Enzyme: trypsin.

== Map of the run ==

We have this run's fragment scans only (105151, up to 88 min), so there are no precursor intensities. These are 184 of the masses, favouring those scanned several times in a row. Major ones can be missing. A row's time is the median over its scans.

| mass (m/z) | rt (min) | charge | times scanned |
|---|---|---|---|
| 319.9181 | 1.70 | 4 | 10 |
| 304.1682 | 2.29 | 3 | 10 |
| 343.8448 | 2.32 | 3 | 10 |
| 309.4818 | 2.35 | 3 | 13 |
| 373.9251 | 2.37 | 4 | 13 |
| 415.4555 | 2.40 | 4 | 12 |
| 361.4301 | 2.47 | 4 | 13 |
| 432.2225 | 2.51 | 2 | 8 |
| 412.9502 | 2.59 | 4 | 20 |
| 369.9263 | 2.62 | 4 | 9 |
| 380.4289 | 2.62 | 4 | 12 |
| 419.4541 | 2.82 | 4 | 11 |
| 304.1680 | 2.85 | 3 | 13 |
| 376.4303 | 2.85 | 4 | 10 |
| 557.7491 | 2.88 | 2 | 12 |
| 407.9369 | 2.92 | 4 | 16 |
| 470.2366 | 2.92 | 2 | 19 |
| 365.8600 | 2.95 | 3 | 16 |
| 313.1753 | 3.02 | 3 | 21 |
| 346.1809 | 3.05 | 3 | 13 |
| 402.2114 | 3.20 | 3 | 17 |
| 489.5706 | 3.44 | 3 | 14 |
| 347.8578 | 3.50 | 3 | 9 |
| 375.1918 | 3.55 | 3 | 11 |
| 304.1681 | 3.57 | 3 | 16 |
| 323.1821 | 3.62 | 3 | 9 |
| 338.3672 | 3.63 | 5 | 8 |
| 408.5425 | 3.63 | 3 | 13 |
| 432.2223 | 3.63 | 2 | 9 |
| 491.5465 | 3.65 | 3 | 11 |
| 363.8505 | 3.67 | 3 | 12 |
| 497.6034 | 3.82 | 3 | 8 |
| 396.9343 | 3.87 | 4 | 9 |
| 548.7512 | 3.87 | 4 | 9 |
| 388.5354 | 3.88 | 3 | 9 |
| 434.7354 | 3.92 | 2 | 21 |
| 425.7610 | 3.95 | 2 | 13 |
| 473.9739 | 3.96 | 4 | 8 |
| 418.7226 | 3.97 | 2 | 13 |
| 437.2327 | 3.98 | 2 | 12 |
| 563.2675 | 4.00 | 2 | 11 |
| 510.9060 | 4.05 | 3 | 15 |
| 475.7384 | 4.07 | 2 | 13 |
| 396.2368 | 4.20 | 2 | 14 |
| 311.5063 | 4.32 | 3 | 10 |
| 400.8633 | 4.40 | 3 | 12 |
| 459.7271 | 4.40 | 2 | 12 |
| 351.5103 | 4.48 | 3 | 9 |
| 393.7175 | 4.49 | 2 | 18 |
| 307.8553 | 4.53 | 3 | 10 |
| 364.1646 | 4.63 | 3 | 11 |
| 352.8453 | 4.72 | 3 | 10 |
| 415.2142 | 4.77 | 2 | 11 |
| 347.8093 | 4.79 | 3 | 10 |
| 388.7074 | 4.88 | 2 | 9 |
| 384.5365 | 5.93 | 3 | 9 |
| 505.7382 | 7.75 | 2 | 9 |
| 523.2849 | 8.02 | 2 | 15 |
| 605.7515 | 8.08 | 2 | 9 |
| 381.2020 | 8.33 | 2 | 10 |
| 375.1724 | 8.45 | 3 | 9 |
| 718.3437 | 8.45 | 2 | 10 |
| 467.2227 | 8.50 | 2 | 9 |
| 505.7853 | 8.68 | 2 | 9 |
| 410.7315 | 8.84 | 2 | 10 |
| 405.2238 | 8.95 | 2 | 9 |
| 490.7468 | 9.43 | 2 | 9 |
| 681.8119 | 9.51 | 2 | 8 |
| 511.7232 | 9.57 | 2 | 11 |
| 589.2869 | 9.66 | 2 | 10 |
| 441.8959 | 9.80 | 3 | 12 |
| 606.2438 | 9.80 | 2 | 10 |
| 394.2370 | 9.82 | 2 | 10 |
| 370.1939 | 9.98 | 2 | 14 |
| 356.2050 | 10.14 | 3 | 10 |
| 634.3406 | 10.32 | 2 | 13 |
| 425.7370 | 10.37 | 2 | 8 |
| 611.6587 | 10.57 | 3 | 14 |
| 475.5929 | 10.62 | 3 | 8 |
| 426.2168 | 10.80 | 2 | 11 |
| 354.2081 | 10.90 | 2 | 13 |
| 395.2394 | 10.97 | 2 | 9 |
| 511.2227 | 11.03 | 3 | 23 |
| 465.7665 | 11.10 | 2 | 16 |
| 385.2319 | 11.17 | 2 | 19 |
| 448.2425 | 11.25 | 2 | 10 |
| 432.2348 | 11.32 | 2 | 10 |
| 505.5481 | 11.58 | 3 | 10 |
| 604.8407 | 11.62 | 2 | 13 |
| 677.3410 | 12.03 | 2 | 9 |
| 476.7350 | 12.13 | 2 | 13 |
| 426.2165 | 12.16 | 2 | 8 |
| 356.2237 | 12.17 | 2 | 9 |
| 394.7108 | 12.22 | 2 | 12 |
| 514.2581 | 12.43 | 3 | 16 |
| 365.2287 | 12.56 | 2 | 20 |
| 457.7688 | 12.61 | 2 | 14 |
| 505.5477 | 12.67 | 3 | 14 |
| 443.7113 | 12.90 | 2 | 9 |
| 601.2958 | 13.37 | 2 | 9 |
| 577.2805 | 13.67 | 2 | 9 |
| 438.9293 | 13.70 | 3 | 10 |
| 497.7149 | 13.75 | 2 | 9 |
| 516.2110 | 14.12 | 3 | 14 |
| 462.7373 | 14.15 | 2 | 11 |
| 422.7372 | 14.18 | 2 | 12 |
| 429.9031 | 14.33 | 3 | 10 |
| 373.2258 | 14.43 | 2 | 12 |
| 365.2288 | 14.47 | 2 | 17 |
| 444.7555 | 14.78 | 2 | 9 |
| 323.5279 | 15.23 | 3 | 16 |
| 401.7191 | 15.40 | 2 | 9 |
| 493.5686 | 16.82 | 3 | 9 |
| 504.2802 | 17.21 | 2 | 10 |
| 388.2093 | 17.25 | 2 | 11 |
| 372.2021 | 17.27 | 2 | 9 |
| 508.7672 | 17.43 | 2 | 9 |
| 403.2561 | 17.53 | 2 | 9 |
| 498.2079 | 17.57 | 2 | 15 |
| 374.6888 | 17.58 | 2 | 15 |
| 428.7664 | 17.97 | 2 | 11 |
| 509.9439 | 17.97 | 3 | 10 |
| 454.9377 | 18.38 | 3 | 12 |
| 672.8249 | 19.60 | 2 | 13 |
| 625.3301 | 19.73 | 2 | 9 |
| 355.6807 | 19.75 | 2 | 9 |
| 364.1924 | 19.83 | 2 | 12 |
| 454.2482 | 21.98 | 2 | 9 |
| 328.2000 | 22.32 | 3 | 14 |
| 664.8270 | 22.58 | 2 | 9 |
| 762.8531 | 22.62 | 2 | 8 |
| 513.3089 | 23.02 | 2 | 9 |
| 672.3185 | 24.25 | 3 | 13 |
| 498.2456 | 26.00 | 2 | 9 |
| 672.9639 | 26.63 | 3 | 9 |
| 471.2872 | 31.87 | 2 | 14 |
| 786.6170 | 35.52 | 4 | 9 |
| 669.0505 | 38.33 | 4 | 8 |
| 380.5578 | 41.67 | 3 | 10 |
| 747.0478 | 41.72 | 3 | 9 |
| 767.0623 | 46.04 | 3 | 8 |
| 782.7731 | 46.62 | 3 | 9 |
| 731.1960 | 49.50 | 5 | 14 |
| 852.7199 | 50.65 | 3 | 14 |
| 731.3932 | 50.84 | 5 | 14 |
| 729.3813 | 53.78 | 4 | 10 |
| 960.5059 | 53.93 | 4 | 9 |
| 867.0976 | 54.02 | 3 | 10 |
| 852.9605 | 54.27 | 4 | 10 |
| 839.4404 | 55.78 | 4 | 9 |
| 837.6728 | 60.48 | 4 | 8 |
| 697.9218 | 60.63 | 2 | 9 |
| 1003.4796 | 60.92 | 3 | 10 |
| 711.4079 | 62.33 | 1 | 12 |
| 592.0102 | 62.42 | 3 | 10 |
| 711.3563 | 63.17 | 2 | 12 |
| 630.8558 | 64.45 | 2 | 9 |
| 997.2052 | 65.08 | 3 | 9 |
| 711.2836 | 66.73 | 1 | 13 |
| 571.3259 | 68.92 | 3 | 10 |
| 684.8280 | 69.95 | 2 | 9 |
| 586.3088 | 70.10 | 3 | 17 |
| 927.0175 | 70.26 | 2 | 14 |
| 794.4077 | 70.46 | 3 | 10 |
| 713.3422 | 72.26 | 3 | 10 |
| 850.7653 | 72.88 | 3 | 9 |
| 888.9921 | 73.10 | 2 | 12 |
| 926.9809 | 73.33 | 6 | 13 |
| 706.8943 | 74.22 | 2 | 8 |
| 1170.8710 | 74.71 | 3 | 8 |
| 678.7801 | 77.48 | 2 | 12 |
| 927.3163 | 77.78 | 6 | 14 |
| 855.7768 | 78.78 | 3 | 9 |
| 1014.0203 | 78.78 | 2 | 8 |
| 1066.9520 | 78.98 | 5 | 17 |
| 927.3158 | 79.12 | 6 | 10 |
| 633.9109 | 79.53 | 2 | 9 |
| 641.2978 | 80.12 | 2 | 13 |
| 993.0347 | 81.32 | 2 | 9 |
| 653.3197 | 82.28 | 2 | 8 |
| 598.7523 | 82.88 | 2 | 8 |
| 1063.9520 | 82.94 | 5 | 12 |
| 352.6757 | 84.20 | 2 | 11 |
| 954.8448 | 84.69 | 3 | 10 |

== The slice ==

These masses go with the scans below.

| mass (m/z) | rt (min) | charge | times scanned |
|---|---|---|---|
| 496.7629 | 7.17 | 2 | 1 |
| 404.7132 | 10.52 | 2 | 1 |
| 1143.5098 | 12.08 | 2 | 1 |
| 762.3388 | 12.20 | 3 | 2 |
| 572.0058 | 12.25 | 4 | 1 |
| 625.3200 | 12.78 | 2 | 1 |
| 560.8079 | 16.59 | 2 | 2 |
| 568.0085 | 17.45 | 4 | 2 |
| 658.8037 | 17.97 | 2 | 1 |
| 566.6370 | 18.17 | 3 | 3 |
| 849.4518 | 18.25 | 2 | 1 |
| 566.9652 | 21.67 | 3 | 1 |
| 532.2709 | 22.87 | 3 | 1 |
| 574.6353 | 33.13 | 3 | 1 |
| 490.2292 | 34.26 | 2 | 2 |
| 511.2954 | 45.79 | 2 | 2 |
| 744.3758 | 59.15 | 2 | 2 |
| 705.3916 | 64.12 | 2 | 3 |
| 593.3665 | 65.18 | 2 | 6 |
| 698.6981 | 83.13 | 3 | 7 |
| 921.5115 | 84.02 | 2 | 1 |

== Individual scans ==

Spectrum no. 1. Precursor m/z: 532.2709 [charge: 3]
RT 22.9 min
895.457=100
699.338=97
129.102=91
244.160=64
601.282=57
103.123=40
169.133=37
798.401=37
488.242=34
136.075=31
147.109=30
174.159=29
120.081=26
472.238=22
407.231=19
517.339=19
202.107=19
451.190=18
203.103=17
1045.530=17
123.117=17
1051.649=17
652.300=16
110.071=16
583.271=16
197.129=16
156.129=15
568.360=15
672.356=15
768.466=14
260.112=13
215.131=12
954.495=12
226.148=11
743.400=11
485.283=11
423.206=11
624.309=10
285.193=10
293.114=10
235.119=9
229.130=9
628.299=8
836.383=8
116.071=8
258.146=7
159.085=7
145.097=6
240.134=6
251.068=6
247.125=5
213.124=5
Fragment ions: 129.102 -> y_1-H2O | 136.075 -> imm(Y) | 240.134 -> b_2-H2O | 258.146 -> b_2 | 407.231 -> y_3 | 472.238 -> b_4 | 583.271 -> b_5-H2O | 601.282 -> b_5 | 652.300 -> internal PVYEY | 699.338 -> y_5 | 798.401 -> y_6 | 895.457 -> y_7
Proposed peptide: KEDVEVPVYEYPK (99%)

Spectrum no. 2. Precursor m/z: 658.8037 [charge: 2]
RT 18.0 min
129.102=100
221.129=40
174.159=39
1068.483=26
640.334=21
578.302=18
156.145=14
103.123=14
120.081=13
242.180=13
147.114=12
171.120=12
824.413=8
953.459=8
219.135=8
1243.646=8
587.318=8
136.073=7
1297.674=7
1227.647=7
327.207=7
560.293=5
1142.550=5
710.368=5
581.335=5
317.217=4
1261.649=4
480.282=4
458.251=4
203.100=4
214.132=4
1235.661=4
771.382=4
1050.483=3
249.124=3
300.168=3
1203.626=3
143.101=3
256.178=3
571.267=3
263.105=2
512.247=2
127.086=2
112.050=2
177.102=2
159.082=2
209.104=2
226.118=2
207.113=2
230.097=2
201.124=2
Fragment ions: 120.081 -> imm(F) | 129.102 -> y_1-H2O | 136.073 -> imm(Y) | 147.114 -> y_1 | 221.129 -> a_2 | 249.124 -> b_2 | 317.217 -> y_3 | 480.282 -> y_4 | 581.335 -> y_5 | 710.368 -> y_6 | 824.413 -> y_7 | 953.459 -> y_8 | 1050.483 -> y_9-H2O | 1068.483 -> y_9
Proposed peptide: TFDENETYGIK (99%)

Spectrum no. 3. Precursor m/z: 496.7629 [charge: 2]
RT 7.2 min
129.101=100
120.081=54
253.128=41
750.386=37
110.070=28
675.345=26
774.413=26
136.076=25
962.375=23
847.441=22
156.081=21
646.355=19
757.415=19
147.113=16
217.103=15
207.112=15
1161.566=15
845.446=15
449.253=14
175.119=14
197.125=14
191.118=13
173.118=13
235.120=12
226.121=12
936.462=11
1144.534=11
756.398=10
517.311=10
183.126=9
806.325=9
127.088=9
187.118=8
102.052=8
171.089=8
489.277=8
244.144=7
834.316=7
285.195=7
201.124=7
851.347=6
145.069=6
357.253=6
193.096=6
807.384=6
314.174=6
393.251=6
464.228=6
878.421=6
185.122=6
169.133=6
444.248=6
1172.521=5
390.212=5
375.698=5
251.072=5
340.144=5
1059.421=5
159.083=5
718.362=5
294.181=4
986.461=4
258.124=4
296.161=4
Fragment ions: 120.081 -> imm(F) | 175.119 -> y_1 | 191.118 -> a_2 | 517.311 -> y_4 | 646.355 -> y_5 | 756.398 -> y_6-H2O | 774.413 -> y_6 | 845.446 -> y_7
Proposed peptide: FAQETQLR (90%)

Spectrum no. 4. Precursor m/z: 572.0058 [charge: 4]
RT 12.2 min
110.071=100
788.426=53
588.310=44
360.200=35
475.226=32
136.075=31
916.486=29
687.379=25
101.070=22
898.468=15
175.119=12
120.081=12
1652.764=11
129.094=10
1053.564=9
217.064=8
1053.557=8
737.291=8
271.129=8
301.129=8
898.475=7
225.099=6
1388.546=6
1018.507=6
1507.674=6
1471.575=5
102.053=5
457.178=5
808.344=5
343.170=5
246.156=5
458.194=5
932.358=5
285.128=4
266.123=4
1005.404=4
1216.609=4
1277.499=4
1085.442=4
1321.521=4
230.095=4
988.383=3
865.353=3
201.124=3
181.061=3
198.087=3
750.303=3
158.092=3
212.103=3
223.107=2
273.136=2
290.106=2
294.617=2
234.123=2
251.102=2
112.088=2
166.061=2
Fragment ions: 101.070 -> imm(Q) | 110.071 -> imm(H) | 112.088 -> imm(R-NH3) | 120.081 -> imm(F) | 136.075 -> imm(Y) | 158.092 -> y_1-NH3 | 175.119 -> y_1 | 198.087 -> b_2-CH4SO | 201.124 -> internal TV | 223.107 -> internal SY-CO | 225.099 -> internal SH | 246.156 -> y_2 | 251.102 -> internal SY | 266.123 -> internal HQ | 273.136 -> internal YH-CO | 301.129 -> internal YH | 343.170 -> y_3-NH3 | 360.200 -> y_3 | 457.178 -> b_11+++ | 475.226 -> y_4 | 588.310 -> y_5 | 687.379 -> y_6 | 788.426 -> y_7 | 898.475 -> y_8-H2O | 916.486 -> y_8 | 1005.404 -> b_9-CH4SO | 1216.609 -> y_10 | 1652.764 -> y_14
Proposed peptide: M(+15.99)NFSHGSYEYHQTVLDNAR (99%)

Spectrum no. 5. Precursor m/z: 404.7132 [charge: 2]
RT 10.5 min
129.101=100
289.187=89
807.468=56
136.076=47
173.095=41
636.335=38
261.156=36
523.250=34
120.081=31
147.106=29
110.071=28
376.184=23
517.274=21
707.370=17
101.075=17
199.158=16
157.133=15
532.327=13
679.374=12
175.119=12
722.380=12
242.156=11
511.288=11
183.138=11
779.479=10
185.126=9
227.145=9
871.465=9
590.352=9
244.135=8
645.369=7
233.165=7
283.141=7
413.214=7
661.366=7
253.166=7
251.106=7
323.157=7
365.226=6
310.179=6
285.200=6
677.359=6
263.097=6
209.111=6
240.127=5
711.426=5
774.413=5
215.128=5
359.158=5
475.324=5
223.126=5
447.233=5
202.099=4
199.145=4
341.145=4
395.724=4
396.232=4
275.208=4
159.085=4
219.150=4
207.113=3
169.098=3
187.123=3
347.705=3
Fragment ions: 120.081 -> imm(F) | 129.101 -> y_1-H2O | 173.095 -> b_2 | 261.156 -> y_2 | 359.158 -> y_3-NH3 | 376.184 -> y_3 | 523.250 -> y_4 | 636.335 -> y_5 | 707.370 -> y_6
Proposed peptide: TALFDNK (99%)

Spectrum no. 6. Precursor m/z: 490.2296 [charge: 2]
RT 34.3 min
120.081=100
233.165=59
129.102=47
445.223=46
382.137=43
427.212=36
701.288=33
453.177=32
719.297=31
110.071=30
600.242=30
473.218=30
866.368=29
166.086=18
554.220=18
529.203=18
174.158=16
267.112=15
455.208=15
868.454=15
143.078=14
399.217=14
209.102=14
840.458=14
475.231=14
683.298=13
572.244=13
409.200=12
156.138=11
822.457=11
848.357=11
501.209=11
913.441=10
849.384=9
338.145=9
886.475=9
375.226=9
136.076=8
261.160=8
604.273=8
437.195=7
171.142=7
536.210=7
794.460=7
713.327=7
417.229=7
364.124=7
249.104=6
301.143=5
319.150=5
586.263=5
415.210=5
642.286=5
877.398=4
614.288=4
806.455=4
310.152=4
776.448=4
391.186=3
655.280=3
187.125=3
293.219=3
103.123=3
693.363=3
Fragment ions: 110.071 -> imm(H) | 120.081 -> imm(F) | 166.086 -> y_1 | 233.165 -> a_2 | 261.160 -> b_2 | 310.152 -> internal HAT | 338.145 -> internal EHA | 364.124 -> internal DEH-H2O | 382.137 -> internal DEH | 453.177 -> internal DEHA | 475.231 -> y_4 | 529.203 -> internal FDEH | 586.263 -> y_5-H2O | 604.273 -> y_5 | 642.286 -> b_5 | 701.288 -> y_6-H2O | 713.327 -> b_6 | 719.297 -> y_6 | 848.357 -> y_7-H2O | 866.368 -> y_7
Proposed peptide: LFDEHATF (99%)

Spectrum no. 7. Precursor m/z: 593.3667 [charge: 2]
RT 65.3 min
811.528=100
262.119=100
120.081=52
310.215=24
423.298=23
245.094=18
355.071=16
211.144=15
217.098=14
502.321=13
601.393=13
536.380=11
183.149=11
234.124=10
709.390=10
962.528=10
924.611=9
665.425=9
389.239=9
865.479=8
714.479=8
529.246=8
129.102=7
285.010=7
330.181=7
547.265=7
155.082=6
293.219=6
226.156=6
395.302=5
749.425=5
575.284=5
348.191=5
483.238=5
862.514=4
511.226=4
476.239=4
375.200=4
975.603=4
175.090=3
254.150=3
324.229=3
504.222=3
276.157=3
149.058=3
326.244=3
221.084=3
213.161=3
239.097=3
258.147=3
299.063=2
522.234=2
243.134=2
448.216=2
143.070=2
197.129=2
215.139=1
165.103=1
Fragment ions: 120.081 -> imm(F) | 129.102 -> y_1-H2O | 183.149 -> internal IP-CO | 211.144 -> internal IP | 213.161 -> internal IV | 215.139 -> internal LE-CO | 234.124 -> a_2 | 243.134 -> internal LE | 245.094 -> b_2-NH3 | 258.147 -> y_2-H2O | 262.119 -> b_2 | 276.157 -> y_2 | 310.215 -> internal PIV | 324.229 -> internal IPI | 326.244 -> internal IVL | 375.200 -> b_3 | 389.239 -> y_3 | 423.298 -> internal IPIV | 502.321 -> y_4 | 536.380 -> internal PIVLL | 601.393 -> y_5 | 665.425 -> internal PIVLLE | 714.479 -> y_6 | 811.528 -> y_7 | 924.611 -> y_8
Proposed peptide: FNIPIVLLEK (99%)

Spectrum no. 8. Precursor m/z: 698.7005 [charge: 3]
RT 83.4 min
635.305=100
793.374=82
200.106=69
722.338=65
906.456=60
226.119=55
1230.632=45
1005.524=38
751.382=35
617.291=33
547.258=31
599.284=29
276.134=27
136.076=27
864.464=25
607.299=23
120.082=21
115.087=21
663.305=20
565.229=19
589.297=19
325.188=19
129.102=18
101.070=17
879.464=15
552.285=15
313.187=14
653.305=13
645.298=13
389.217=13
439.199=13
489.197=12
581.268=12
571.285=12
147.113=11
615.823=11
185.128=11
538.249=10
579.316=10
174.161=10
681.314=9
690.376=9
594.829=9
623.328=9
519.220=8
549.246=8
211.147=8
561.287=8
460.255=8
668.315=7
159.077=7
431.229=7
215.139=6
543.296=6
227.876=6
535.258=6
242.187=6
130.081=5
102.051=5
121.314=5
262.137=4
Fragment ions: 101.070 -> imm(Q) | 120.082 -> imm(F) | 129.102 -> y_1-H2O | 136.076 -> imm(Y) | 147.113 -> y_1 | 159.077 -> internal AS | 185.128 -> internal LA | 200.106 -> b_2 | 226.119 -> internal PQ | 262.137 -> y_2 | 276.134 -> internal FQ | 313.187 -> b_3 | 325.188 -> internal PQV | 389.217 -> internal QIF | 439.199 -> internal FQY | 460.255 -> b_4 | 489.197 -> internal PFED | 538.249 -> y_4 | 552.285 -> internal IFQY | 571.285 -> b_5-NH3 | 615.823 -> y_11++ | 617.291 -> y_5-H2O | 635.305 -> y_5 | 722.338 -> y_6 | 751.382 -> b_6 | 793.374 -> y_7 | 864.464 -> b_7 | 906.456 -> y_8 | 1005.524 -> y_9 | 1230.632 -> y_11
Proposed peptide: AQIFQYLPQVLASPFEDK (99%)

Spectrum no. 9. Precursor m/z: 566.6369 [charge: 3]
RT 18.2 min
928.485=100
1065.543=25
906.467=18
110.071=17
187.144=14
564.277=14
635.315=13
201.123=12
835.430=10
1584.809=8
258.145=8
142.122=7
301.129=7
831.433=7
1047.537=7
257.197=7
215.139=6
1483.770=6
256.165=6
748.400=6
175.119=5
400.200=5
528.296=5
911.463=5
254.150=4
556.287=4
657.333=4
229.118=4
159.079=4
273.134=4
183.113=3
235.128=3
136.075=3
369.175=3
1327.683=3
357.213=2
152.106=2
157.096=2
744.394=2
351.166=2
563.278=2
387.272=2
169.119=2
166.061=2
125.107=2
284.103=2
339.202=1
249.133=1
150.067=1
Fragment ions: 110.071 -> imm(H) | 136.075 -> imm(Y) | 157.096 -> internal GV | 175.119 -> y_1 | 187.144 -> a_2 | 215.139 -> b_2 | 254.150 -> b_3-H2O | 256.165 -> internal GVV | 258.145 -> internal TGV | 273.134 -> internal YH-CO | 301.129 -> internal YH | 357.213 -> internal TGVV | 387.272 -> y_3 | 400.200 -> internal VYH | 744.394 -> y_6 | 831.433 -> y_7 | 911.463 -> y_8-NH3 | 928.485 -> y_8 | 1047.537 -> y_9-H2O | 1065.543 -> y_9 | 1327.683 -> y_11 | 1483.770 -> y_13 | 1584.809 -> y_14
Proposed peptide: ITGVVYHPSNNELVR (99%)

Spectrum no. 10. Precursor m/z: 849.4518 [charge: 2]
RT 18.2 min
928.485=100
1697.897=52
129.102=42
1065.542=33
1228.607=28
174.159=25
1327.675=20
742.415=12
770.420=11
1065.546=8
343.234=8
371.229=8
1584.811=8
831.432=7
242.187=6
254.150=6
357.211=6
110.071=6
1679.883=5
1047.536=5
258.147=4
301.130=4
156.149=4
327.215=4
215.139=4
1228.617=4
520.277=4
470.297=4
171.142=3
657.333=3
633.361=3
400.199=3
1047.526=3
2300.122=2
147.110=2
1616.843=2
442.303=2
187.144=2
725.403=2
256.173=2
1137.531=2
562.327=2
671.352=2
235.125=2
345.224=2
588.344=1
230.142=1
Same neutral mass as scan 9, at another charge and at about the same time. Recurring here: that scan's b_2, y_7, y_8, y_9, y_11 and y_14.
Fragment ions: 110.071 -> imm(H) | 187.144 -> a_2 | 215.139 -> b_2 | 254.150 -> b_3-H2O | 258.147 -> internal TGV | 301.130 -> internal YH | 343.234 -> a_4 | 357.211 -> internal TGVV | 371.229 -> b_4 | 400.199 -> internal VYH | 442.303 -> a_5 | 470.297 -> b_5 | 633.361 -> b_6 | 770.420 -> b_7 | 831.432 -> y_7 | 928.485 -> y_8 | 1047.536 -> y_9-H2O | 1065.542 -> y_9 | 1228.607 -> y_10 | 1327.675 -> y_11 | 1584.811 -> y_14 | 1697.897 -> prec
Proposed peptide: ITGVVYHPSNNELVR (99%)

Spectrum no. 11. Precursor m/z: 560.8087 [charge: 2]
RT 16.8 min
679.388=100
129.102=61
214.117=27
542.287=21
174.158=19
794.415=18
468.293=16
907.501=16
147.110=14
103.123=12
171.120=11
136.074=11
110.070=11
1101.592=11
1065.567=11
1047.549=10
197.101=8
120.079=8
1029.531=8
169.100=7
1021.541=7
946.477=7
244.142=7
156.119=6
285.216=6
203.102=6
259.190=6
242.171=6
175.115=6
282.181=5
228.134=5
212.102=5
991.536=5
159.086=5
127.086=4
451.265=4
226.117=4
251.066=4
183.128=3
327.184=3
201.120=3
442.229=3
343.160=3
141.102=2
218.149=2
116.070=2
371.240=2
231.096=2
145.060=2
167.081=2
Fragment ions: 214.117 -> b_2 | 343.160 -> internal NLD | 371.240 -> y_3 | 442.229 -> b_4 | 451.265 -> y_4-NH3 | 468.293 -> y_4 | 679.388 -> y_6 | 794.415 -> y_7 | 907.501 -> y_8 | 1021.541 -> y_9
Proposed peptide: VNLDPNPPVR (99%)

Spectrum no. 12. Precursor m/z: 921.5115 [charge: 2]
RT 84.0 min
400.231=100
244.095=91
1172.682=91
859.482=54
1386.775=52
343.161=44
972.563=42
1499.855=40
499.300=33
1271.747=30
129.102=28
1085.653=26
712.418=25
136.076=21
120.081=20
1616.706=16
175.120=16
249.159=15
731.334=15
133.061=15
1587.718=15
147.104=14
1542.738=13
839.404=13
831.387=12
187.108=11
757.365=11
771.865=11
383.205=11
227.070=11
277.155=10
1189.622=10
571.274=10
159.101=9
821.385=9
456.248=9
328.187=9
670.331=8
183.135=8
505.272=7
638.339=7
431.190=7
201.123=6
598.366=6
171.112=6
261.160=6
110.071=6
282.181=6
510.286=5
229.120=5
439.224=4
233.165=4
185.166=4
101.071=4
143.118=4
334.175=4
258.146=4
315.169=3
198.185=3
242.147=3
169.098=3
Fragment ions: 101.071 -> imm(Q) | 120.081 -> imm(F) | 169.098 -> internal VS-H2O | 175.120 -> y_1 | 187.108 -> internal VS | 201.123 -> internal SL | 227.070 -> b_2-NH3 | 229.120 -> internal LD | 233.165 -> internal LF-CO | 244.095 -> b_2 | 261.160 -> internal LF | 315.169 -> a_3 | 328.187 -> internal VLD | 343.161 -> b_3 | 383.205 -> y_3-NH3 | 400.231 -> y_3 | 439.224 -> b_4-NH3 | 456.248 -> b_4 | 499.300 -> y_4 | 571.274 -> b_5 | 598.366 -> y_5 | 670.331 -> b_6 | 712.418 -> y_6 | 757.365 -> b_7 | 859.482 -> y_7 | 972.563 -> y_8 | 1085.653 -> y_9 | 1172.682 -> y_10 | 1271.747 -> y_11 | 1386.775 -> y_12 | 1499.855 -> y_13
Proposed peptide: DQVLDVSLLFNVVPQR (99%)

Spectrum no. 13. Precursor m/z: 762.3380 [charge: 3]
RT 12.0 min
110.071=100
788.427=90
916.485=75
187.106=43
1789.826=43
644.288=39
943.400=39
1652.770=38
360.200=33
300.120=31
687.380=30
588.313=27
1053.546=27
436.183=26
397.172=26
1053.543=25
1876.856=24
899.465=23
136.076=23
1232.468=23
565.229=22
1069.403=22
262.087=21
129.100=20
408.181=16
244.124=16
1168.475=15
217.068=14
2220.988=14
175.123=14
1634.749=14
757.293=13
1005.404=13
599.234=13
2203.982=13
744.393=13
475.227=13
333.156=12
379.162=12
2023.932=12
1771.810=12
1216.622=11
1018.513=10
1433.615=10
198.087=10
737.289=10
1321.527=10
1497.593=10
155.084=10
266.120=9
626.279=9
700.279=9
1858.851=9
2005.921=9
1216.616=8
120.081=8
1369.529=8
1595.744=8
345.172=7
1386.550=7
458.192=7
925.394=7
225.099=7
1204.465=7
The same neutral mass as scan 4, at another charge and at about the same time. The peaks in common include scan 4's y_3, y_4, y_5, y_6, y_7, y_8, y_10 and y_14.
Fragment ions: 110.071 -> imm(H) | 120.081 -> imm(F) | 136.076 -> imm(Y) | 198.087 -> b_2-CH4SO | 225.099 -> internal SH | 262.087 -> b_2 | 360.200 -> y_3 | 475.227 -> y_4 | 588.313 -> y_5 | 687.380 -> y_6 | 788.427 -> y_7 | 899.465 -> y_8-NH3 | 916.485 -> y_8 | 1005.404 -> b_9-CH4SO | 1053.543 -> y_9 | 1069.403 -> b_9 | 1168.475 -> b_10-CH4SO | 1216.616 -> y_10 | 1232.468 -> b_10 | 1369.529 -> b_11 | 1497.593 -> b_12 | 1595.744 -> y_13 | 1634.749 -> y_14-H2O | 1652.770 -> y_14 | 1771.810 -> y_15-H2O | 1789.826 -> y_15 | 1858.851 -> y_16-H2O | 1876.856 -> y_16 | 2005.921 -> y_17-H2O | 2023.932 -> y_17
Proposed peptide: M(+15.99)NFSHGSYEYHQTVLDNAR (99%)

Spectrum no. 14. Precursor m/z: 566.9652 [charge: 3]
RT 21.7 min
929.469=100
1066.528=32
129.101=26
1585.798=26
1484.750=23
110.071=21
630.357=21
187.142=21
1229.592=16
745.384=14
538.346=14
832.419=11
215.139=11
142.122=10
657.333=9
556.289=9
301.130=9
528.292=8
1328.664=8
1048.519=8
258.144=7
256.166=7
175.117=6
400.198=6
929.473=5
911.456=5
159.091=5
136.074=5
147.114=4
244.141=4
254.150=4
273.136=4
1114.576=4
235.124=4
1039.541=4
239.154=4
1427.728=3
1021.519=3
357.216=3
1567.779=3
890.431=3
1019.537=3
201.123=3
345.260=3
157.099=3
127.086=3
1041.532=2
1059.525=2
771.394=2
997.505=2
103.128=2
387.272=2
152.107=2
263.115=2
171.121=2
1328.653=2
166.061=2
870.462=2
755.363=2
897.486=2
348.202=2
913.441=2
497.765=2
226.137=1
Compared with scan 10, this peptide measures about 0.98 Da heavier. Recurring here: scan 10's b_2. Shifted by that mass: that scan's y_7 to 832.419, y_8 to 929.469, y_9 to 1066.528, y_10 to 1229.592, y_11 to 1328.664.
Fragment ions: 110.071 -> imm(H) | 136.074 -> imm(Y) | 175.117 -> y_1 | 187.142 -> a_2 | 215.139 -> b_2 | 254.150 -> b_3-H2O | 256.166 -> internal GVV | 258.144 -> internal TGV | 273.136 -> internal YH-CO | 301.130 -> internal YH | 357.216 -> internal TGVV | 387.272 -> y_3 | 400.198 -> internal VYH | 630.357 -> y_5 | 745.384 -> y_6 | 832.419 -> y_7 | 911.456 -> y_8-H2O | 929.469 -> y_8 | 1048.519 -> y_9-H2O | 1066.528 -> y_9 | 1229.592 -> y_10 | 1328.664 -> y_11 | 1427.728 -> y_12 | 1484.750 -> y_13 | 1567.779 -> y_14-H2O | 1585.798 -> y_14
Proposed peptide: ITGVVYHPSN(+0.98)NELVR (98%)

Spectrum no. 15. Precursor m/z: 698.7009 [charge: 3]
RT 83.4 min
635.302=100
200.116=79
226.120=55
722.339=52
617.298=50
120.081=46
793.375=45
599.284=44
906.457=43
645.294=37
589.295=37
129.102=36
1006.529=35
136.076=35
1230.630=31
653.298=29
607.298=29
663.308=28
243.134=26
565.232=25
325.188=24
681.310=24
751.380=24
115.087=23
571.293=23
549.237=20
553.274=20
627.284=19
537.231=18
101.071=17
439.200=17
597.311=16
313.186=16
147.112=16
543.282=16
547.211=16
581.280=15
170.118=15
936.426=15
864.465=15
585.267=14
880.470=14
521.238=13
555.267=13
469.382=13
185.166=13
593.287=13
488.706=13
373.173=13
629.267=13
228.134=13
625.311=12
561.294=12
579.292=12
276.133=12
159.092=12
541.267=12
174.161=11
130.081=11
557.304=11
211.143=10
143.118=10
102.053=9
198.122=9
Same precursor as scan 8 and at about the same time. Shared peaks include that scan's b_6, b_7, y_1, y_5, y_6, y_7, y_8 and y_11.
Fragment ions: 101.071 -> imm(Q) | 120.081 -> imm(F) | 129.102 -> y_1-H2O | 136.076 -> imm(Y) | 147.112 -> y_1 | 313.186 -> b_3 | 325.188 -> internal PQV | 373.173 -> y_3-H2O | 439.200 -> internal FQY | 571.293 -> b_5-NH3 | 607.298 -> y_11-NH3++ | 617.298 -> y_5-H2O | 635.302 -> y_5 | 722.339 -> y_6 | 751.380 -> b_6 | 793.375 -> y_7 | 864.465 -> b_7 | 906.457 -> y_8 | 1230.630 -> y_11
Proposed peptide: AQIFQYLPQVLASPFEDK (90%)

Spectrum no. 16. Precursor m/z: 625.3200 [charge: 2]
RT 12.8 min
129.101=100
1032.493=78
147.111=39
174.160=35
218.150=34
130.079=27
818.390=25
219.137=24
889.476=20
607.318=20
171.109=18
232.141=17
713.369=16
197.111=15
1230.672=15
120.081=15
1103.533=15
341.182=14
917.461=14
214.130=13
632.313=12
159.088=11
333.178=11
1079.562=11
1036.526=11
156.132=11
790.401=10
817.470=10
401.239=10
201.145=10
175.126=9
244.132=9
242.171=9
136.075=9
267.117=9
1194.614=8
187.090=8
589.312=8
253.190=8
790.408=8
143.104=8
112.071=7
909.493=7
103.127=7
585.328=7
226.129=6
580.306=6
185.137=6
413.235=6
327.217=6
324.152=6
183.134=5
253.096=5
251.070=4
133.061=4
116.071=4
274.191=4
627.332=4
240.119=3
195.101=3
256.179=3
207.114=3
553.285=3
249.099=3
Fragment ions: 129.101 -> y_1-H2O | 136.075 -> imm(Y) | 147.111 -> y_1 | 214.130 -> b_2 | 218.150 -> y_2 | 333.178 -> y_3 | 632.313 -> b_6 | 790.401 -> a_7 | 818.390 -> b_7 | 917.461 -> b_8 | 1032.493 -> b_9 | 1036.526 -> y_9 | 1103.533 -> b_10
Proposed peptide: GRPYTGWVDAK (99%)

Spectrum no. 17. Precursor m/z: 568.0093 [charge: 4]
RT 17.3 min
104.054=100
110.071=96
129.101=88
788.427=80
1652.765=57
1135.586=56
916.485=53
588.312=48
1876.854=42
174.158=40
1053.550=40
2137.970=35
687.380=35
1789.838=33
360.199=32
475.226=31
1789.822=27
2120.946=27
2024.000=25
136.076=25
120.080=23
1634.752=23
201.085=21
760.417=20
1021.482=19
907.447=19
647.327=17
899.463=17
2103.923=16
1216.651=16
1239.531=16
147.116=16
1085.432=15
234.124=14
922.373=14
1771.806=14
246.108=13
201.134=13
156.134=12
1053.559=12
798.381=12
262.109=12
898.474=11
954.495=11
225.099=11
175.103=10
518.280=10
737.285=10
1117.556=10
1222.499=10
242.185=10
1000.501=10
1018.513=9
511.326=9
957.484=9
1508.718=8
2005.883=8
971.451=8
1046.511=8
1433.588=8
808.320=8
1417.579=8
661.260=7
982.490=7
Against scan 13, this peptide measures about 15.98 Da lighter. Recurring here: scan 13's y_5, y_6, y_7, y_8, y_9, y_14, y_15 and y_16.
Fragment ions: 104.054 -> imm(M) | 110.071 -> imm(H) | 120.080 -> imm(F) | 136.076 -> imm(Y) | 225.099 -> internal SH | 360.199 -> y_3 | 475.226 -> y_4 | 588.312 -> y_5 | 687.380 -> y_6 | 788.427 -> y_7 | 798.381 -> y_13++ | 898.474 -> y_8-H2O | 899.463 -> y_8-NH3 | 916.485 -> y_8 | 1053.550 -> y_9 | 1508.718 -> y_12 | 1634.752 -> y_14-H2O | 1652.765 -> y_14 | 1771.806 -> y_15-H2O | 1789.822 -> y_15 | 1876.854 -> y_16 | 2120.946 -> y_18-NH3 | 2137.970 -> y_18
Proposed peptide: MNFSHGSYEYHQTVLDNAR (99%)

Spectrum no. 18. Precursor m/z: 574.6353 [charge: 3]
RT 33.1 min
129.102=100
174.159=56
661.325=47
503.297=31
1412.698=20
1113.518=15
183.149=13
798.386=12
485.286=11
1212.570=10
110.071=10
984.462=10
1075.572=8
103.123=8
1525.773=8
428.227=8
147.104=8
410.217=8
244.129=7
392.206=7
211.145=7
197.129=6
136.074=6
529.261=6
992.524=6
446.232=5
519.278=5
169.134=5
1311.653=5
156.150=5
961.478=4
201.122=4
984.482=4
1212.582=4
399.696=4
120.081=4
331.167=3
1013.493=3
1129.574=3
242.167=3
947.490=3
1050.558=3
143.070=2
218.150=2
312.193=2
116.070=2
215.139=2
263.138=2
Fragment ions: 110.071 -> imm(H) | 169.134 -> a_2 | 197.129 -> b_2 | 312.193 -> internal PLT | 331.167 -> y_6++ | 399.696 -> y_7++ | 661.325 -> y_6 | 798.386 -> y_7 | 984.462 -> y_8 | 1113.518 -> y_9 | 1212.570 -> y_10 | 1311.653 -> y_11 | 1412.698 -> y_12 | 1525.773 -> y_13
Proposed peptide: VPLTVVEWHPSNSTR (99%)

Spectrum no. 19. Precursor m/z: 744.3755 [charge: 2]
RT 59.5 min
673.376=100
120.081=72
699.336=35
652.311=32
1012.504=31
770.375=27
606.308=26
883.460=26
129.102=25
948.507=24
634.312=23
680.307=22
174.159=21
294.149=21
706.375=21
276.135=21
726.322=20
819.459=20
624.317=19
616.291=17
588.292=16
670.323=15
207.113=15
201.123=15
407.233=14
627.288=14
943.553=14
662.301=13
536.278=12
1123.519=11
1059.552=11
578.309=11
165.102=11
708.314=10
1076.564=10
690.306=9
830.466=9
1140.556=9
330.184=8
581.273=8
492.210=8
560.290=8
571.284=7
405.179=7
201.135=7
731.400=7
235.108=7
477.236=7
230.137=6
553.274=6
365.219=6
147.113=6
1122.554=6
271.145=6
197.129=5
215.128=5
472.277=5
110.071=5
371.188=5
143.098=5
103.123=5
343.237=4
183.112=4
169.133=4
Fragment ions: 120.081 -> imm(F) | 129.102 -> y_1-H2O | 147.113 -> y_1 | 183.112 -> b_2-H2O | 201.123 -> b_2 | 294.149 -> y_2 | 330.184 -> b_3-H2O | 343.237 -> y_3-CH4SO | 405.179 -> internal FQE | 407.233 -> y_3 | 472.277 -> y_4-CH4SO | 477.236 -> internal ELAY | 492.210 -> internal SFQE | 536.278 -> y_4 | 699.336 -> y_5 | 706.375 -> y_6-CH4SO | 770.375 -> y_6 | 819.459 -> y_7-CH4SO | 883.460 -> y_7 | 948.507 -> y_8-CH4SO | 1012.504 -> y_8 | 1076.564 -> y_9-CH4SO | 1122.554 -> y_9-H2O | 1140.556 -> y_9
Proposed peptide: LSFQELAYEIM(+15.99)K (99%)

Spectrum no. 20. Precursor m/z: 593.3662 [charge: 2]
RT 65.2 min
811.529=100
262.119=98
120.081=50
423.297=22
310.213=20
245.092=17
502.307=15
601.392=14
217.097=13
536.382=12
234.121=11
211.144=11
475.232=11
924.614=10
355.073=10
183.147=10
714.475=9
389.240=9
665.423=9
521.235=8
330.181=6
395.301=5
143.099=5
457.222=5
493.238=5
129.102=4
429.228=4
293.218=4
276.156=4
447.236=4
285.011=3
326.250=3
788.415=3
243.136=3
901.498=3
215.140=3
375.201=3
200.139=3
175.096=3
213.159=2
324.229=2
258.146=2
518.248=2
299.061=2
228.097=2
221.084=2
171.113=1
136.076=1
Same precursor as scan 7 and at about the same time. Recurring here: that scan's b_2, b_3, y_2, y_3, y_5, y_6, y_7 and y_8.
Fragment ions: 120.081 -> imm(F) | 129.102 -> y_1-H2O | 183.147 -> internal IP-CO | 211.144 -> internal IP | 213.159 -> internal IV | 215.140 -> internal LE-CO | 234.121 -> a_2 | 243.136 -> internal LE | 245.092 -> b_2-NH3 | 258.146 -> y_2-H2O | 262.119 -> b_2 | 276.156 -> y_2 | 310.213 -> internal PIV | 324.229 -> internal IPI | 375.201 -> b_3 | 389.240 -> y_3 | 423.297 -> internal IPIV | 536.382 -> internal PIVLL | 601.392 -> y_5 | 665.423 -> internal PIVLLE | 714.475 -> y_6 | 811.529 -> y_7 | 924.614 -> y_8
Proposed peptide: FNIPIVLLEK (99%)

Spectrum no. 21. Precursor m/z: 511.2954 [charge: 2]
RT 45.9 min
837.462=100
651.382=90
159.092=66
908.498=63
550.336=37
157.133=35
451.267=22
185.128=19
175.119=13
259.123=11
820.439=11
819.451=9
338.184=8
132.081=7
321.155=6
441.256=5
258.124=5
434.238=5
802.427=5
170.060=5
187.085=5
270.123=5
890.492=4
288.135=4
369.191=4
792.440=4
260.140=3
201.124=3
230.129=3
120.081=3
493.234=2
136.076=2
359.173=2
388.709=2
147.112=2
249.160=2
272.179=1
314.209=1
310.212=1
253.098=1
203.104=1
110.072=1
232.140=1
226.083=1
Fragment ions: 136.076 -> imm(Y) | 157.133 -> a_2 | 159.092 -> imm(W) | 175.119 -> y_1 | 185.128 -> b_2 | 201.124 -> internal TV | 230.129 -> internal AW-CO | 258.124 -> internal AW | 260.140 -> internal WT-CO | 270.123 -> internal WT-H2O | 288.135 -> internal WT | 314.209 -> internal TVL | 321.155 -> y_2-NH3 | 338.184 -> y_2 | 359.173 -> internal AWT | 434.238 -> y_3-NH3 | 451.267 -> y_3 | 550.336 -> y_4 | 651.382 -> y_5 | 819.451 -> y_6-H2O | 820.439 -> y_6-NH3 | 837.462 -> y_6 | 890.492 -> y_7-H2O | 908.498 -> y_7
Proposed peptide: IAWTVLYR (99%)

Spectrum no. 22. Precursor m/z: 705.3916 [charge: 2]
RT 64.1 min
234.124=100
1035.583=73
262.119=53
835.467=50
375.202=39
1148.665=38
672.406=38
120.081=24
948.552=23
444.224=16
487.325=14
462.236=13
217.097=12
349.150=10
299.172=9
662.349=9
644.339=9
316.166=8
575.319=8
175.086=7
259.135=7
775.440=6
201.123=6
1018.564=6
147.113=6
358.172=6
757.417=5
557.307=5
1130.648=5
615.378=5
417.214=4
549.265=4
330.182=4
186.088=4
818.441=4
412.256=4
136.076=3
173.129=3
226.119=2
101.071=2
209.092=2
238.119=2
Fragment ions: 101.071 -> imm(Q) | 120.081 -> imm(F) | 136.076 -> imm(Y) | 147.113 -> y_1 | 173.129 -> internal LS-CO | 186.088 -> internal GQ | 201.123 -> internal LS | 234.124 -> a_2 | 262.119 -> b_2 | 299.172 -> internal GQL | 349.150 -> internal YGQ | 375.202 -> b_3 | 412.256 -> internal GQLL | 444.224 -> b_4-H2O | 462.236 -> b_4 | 487.325 -> y_4 | 557.307 -> b_5-H2O | 575.319 -> b_5 | 615.378 -> y_5 | 672.406 -> y_6 | 818.441 -> y_7-NH3 | 835.467 -> y_7 | 948.552 -> y_8 | 1018.564 -> y_9-NH3 | 1035.583 -> y_9 | 1130.648 -> y_10-H2O | 1148.665 -> y_10
Proposed peptide: NFLSLYGQLLNK (99%)

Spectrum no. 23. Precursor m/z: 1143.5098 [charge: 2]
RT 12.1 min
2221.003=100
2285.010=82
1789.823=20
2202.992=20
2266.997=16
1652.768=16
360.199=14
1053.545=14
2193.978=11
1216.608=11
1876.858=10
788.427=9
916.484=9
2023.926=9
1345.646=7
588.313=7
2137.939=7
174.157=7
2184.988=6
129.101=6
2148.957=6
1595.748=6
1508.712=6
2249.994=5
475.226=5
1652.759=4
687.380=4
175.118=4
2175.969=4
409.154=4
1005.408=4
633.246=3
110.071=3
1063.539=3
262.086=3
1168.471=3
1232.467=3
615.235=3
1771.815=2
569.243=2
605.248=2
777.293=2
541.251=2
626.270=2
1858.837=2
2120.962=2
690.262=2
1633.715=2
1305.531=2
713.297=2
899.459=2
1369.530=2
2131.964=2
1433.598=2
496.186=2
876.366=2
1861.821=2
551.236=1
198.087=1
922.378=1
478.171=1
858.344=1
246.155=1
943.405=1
Fragment ions: 110.071 -> imm(H) | 175.118 -> y_1 | 198.087 -> b_2-CH4SO | 246.155 -> y_2 | 262.086 -> b_2 | 360.199 -> y_3 | 409.154 -> b_3 | 475.226 -> y_4 | 478.171 -> b_4-H2O | 496.186 -> b_4 | 569.243 -> b_5-CH4SO | 588.313 -> y_5 | 605.248 -> a_5 | 615.235 -> b_5-H2O | 626.270 -> b_6-CH4SO | 633.246 -> b_5 | 687.380 -> y_6 | 690.262 -> b_6 | 713.297 -> b_7-CH4SO | 777.293 -> b_7 | 788.427 -> y_7 | 876.366 -> b_8-CH4SO | 899.459 -> y_8-NH3 | 916.484 -> y_8 | 1005.408 -> b_9-CH4SO | 1053.545 -> y_9 | 1168.471 -> b_10-CH4SO | 1216.608 -> y_10 | 1232.467 -> b_10 | 1305.531 -> b_11-CH4SO | 1345.646 -> y_11 | 1369.530 -> b_11 | 1508.712 -> y_12 | 1595.748 -> y_13 | 1652.768 -> y_14 | 1771.815 -> y_15-H2O | 1789.823 -> y_15 | 1858.837 -> y_16-H2O | 1861.821 -> b_16-CH4SO | 1876.858 -> y_16 | 2023.926 -> y_17 | 2120.962 -> y_18-NH3 | 2285.010 -> prec
Proposed peptide: M(+15.99)NFSHGSYEYHQTVLDNAR with an M+1 precursor (99%)

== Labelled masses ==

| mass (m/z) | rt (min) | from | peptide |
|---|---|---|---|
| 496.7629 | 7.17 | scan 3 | FAQETQLR |
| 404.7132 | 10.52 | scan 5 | TALFDNK |
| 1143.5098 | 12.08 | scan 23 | M(+15.99)NFSHGSYEYHQTVLDNAR with an M+1 precursor |
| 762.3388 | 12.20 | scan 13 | M(+15.99)NFSHGSYEYHQTVLDNAR |
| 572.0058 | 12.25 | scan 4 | M(+15.99)NFSHGSYEYHQTVLDNAR |
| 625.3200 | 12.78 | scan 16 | GRPYTGWVDAK |
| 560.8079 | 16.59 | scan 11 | VNLDPNPPVR |
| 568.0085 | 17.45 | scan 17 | MNFSHGSYEYHQTVLDNAR |
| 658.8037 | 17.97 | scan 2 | TFDENETYGIK |
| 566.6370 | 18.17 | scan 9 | ITGVVYHPSNNELVR |
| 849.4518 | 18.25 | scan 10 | ITGVVYHPSNNELVR |
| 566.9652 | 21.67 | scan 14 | ITGVVYHPSN(+0.98)NELVR |
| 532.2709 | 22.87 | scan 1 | KEDVEVPVYEYPK |
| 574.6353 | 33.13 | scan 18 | VPLTVVEWHPSNSTR |
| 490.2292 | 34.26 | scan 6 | LFDEHATF |
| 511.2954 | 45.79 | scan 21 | IAWTVLYR |
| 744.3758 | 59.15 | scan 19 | LSFQELAYEIM(+15.99)K |
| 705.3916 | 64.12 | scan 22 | NFLSLYGQLLNK |
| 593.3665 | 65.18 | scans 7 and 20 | FNIPIVLLEK |
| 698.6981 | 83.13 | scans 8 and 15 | AQIFQYLPQVLASPFEDK |
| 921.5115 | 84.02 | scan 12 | DQVLDVSLLFNVVPQR |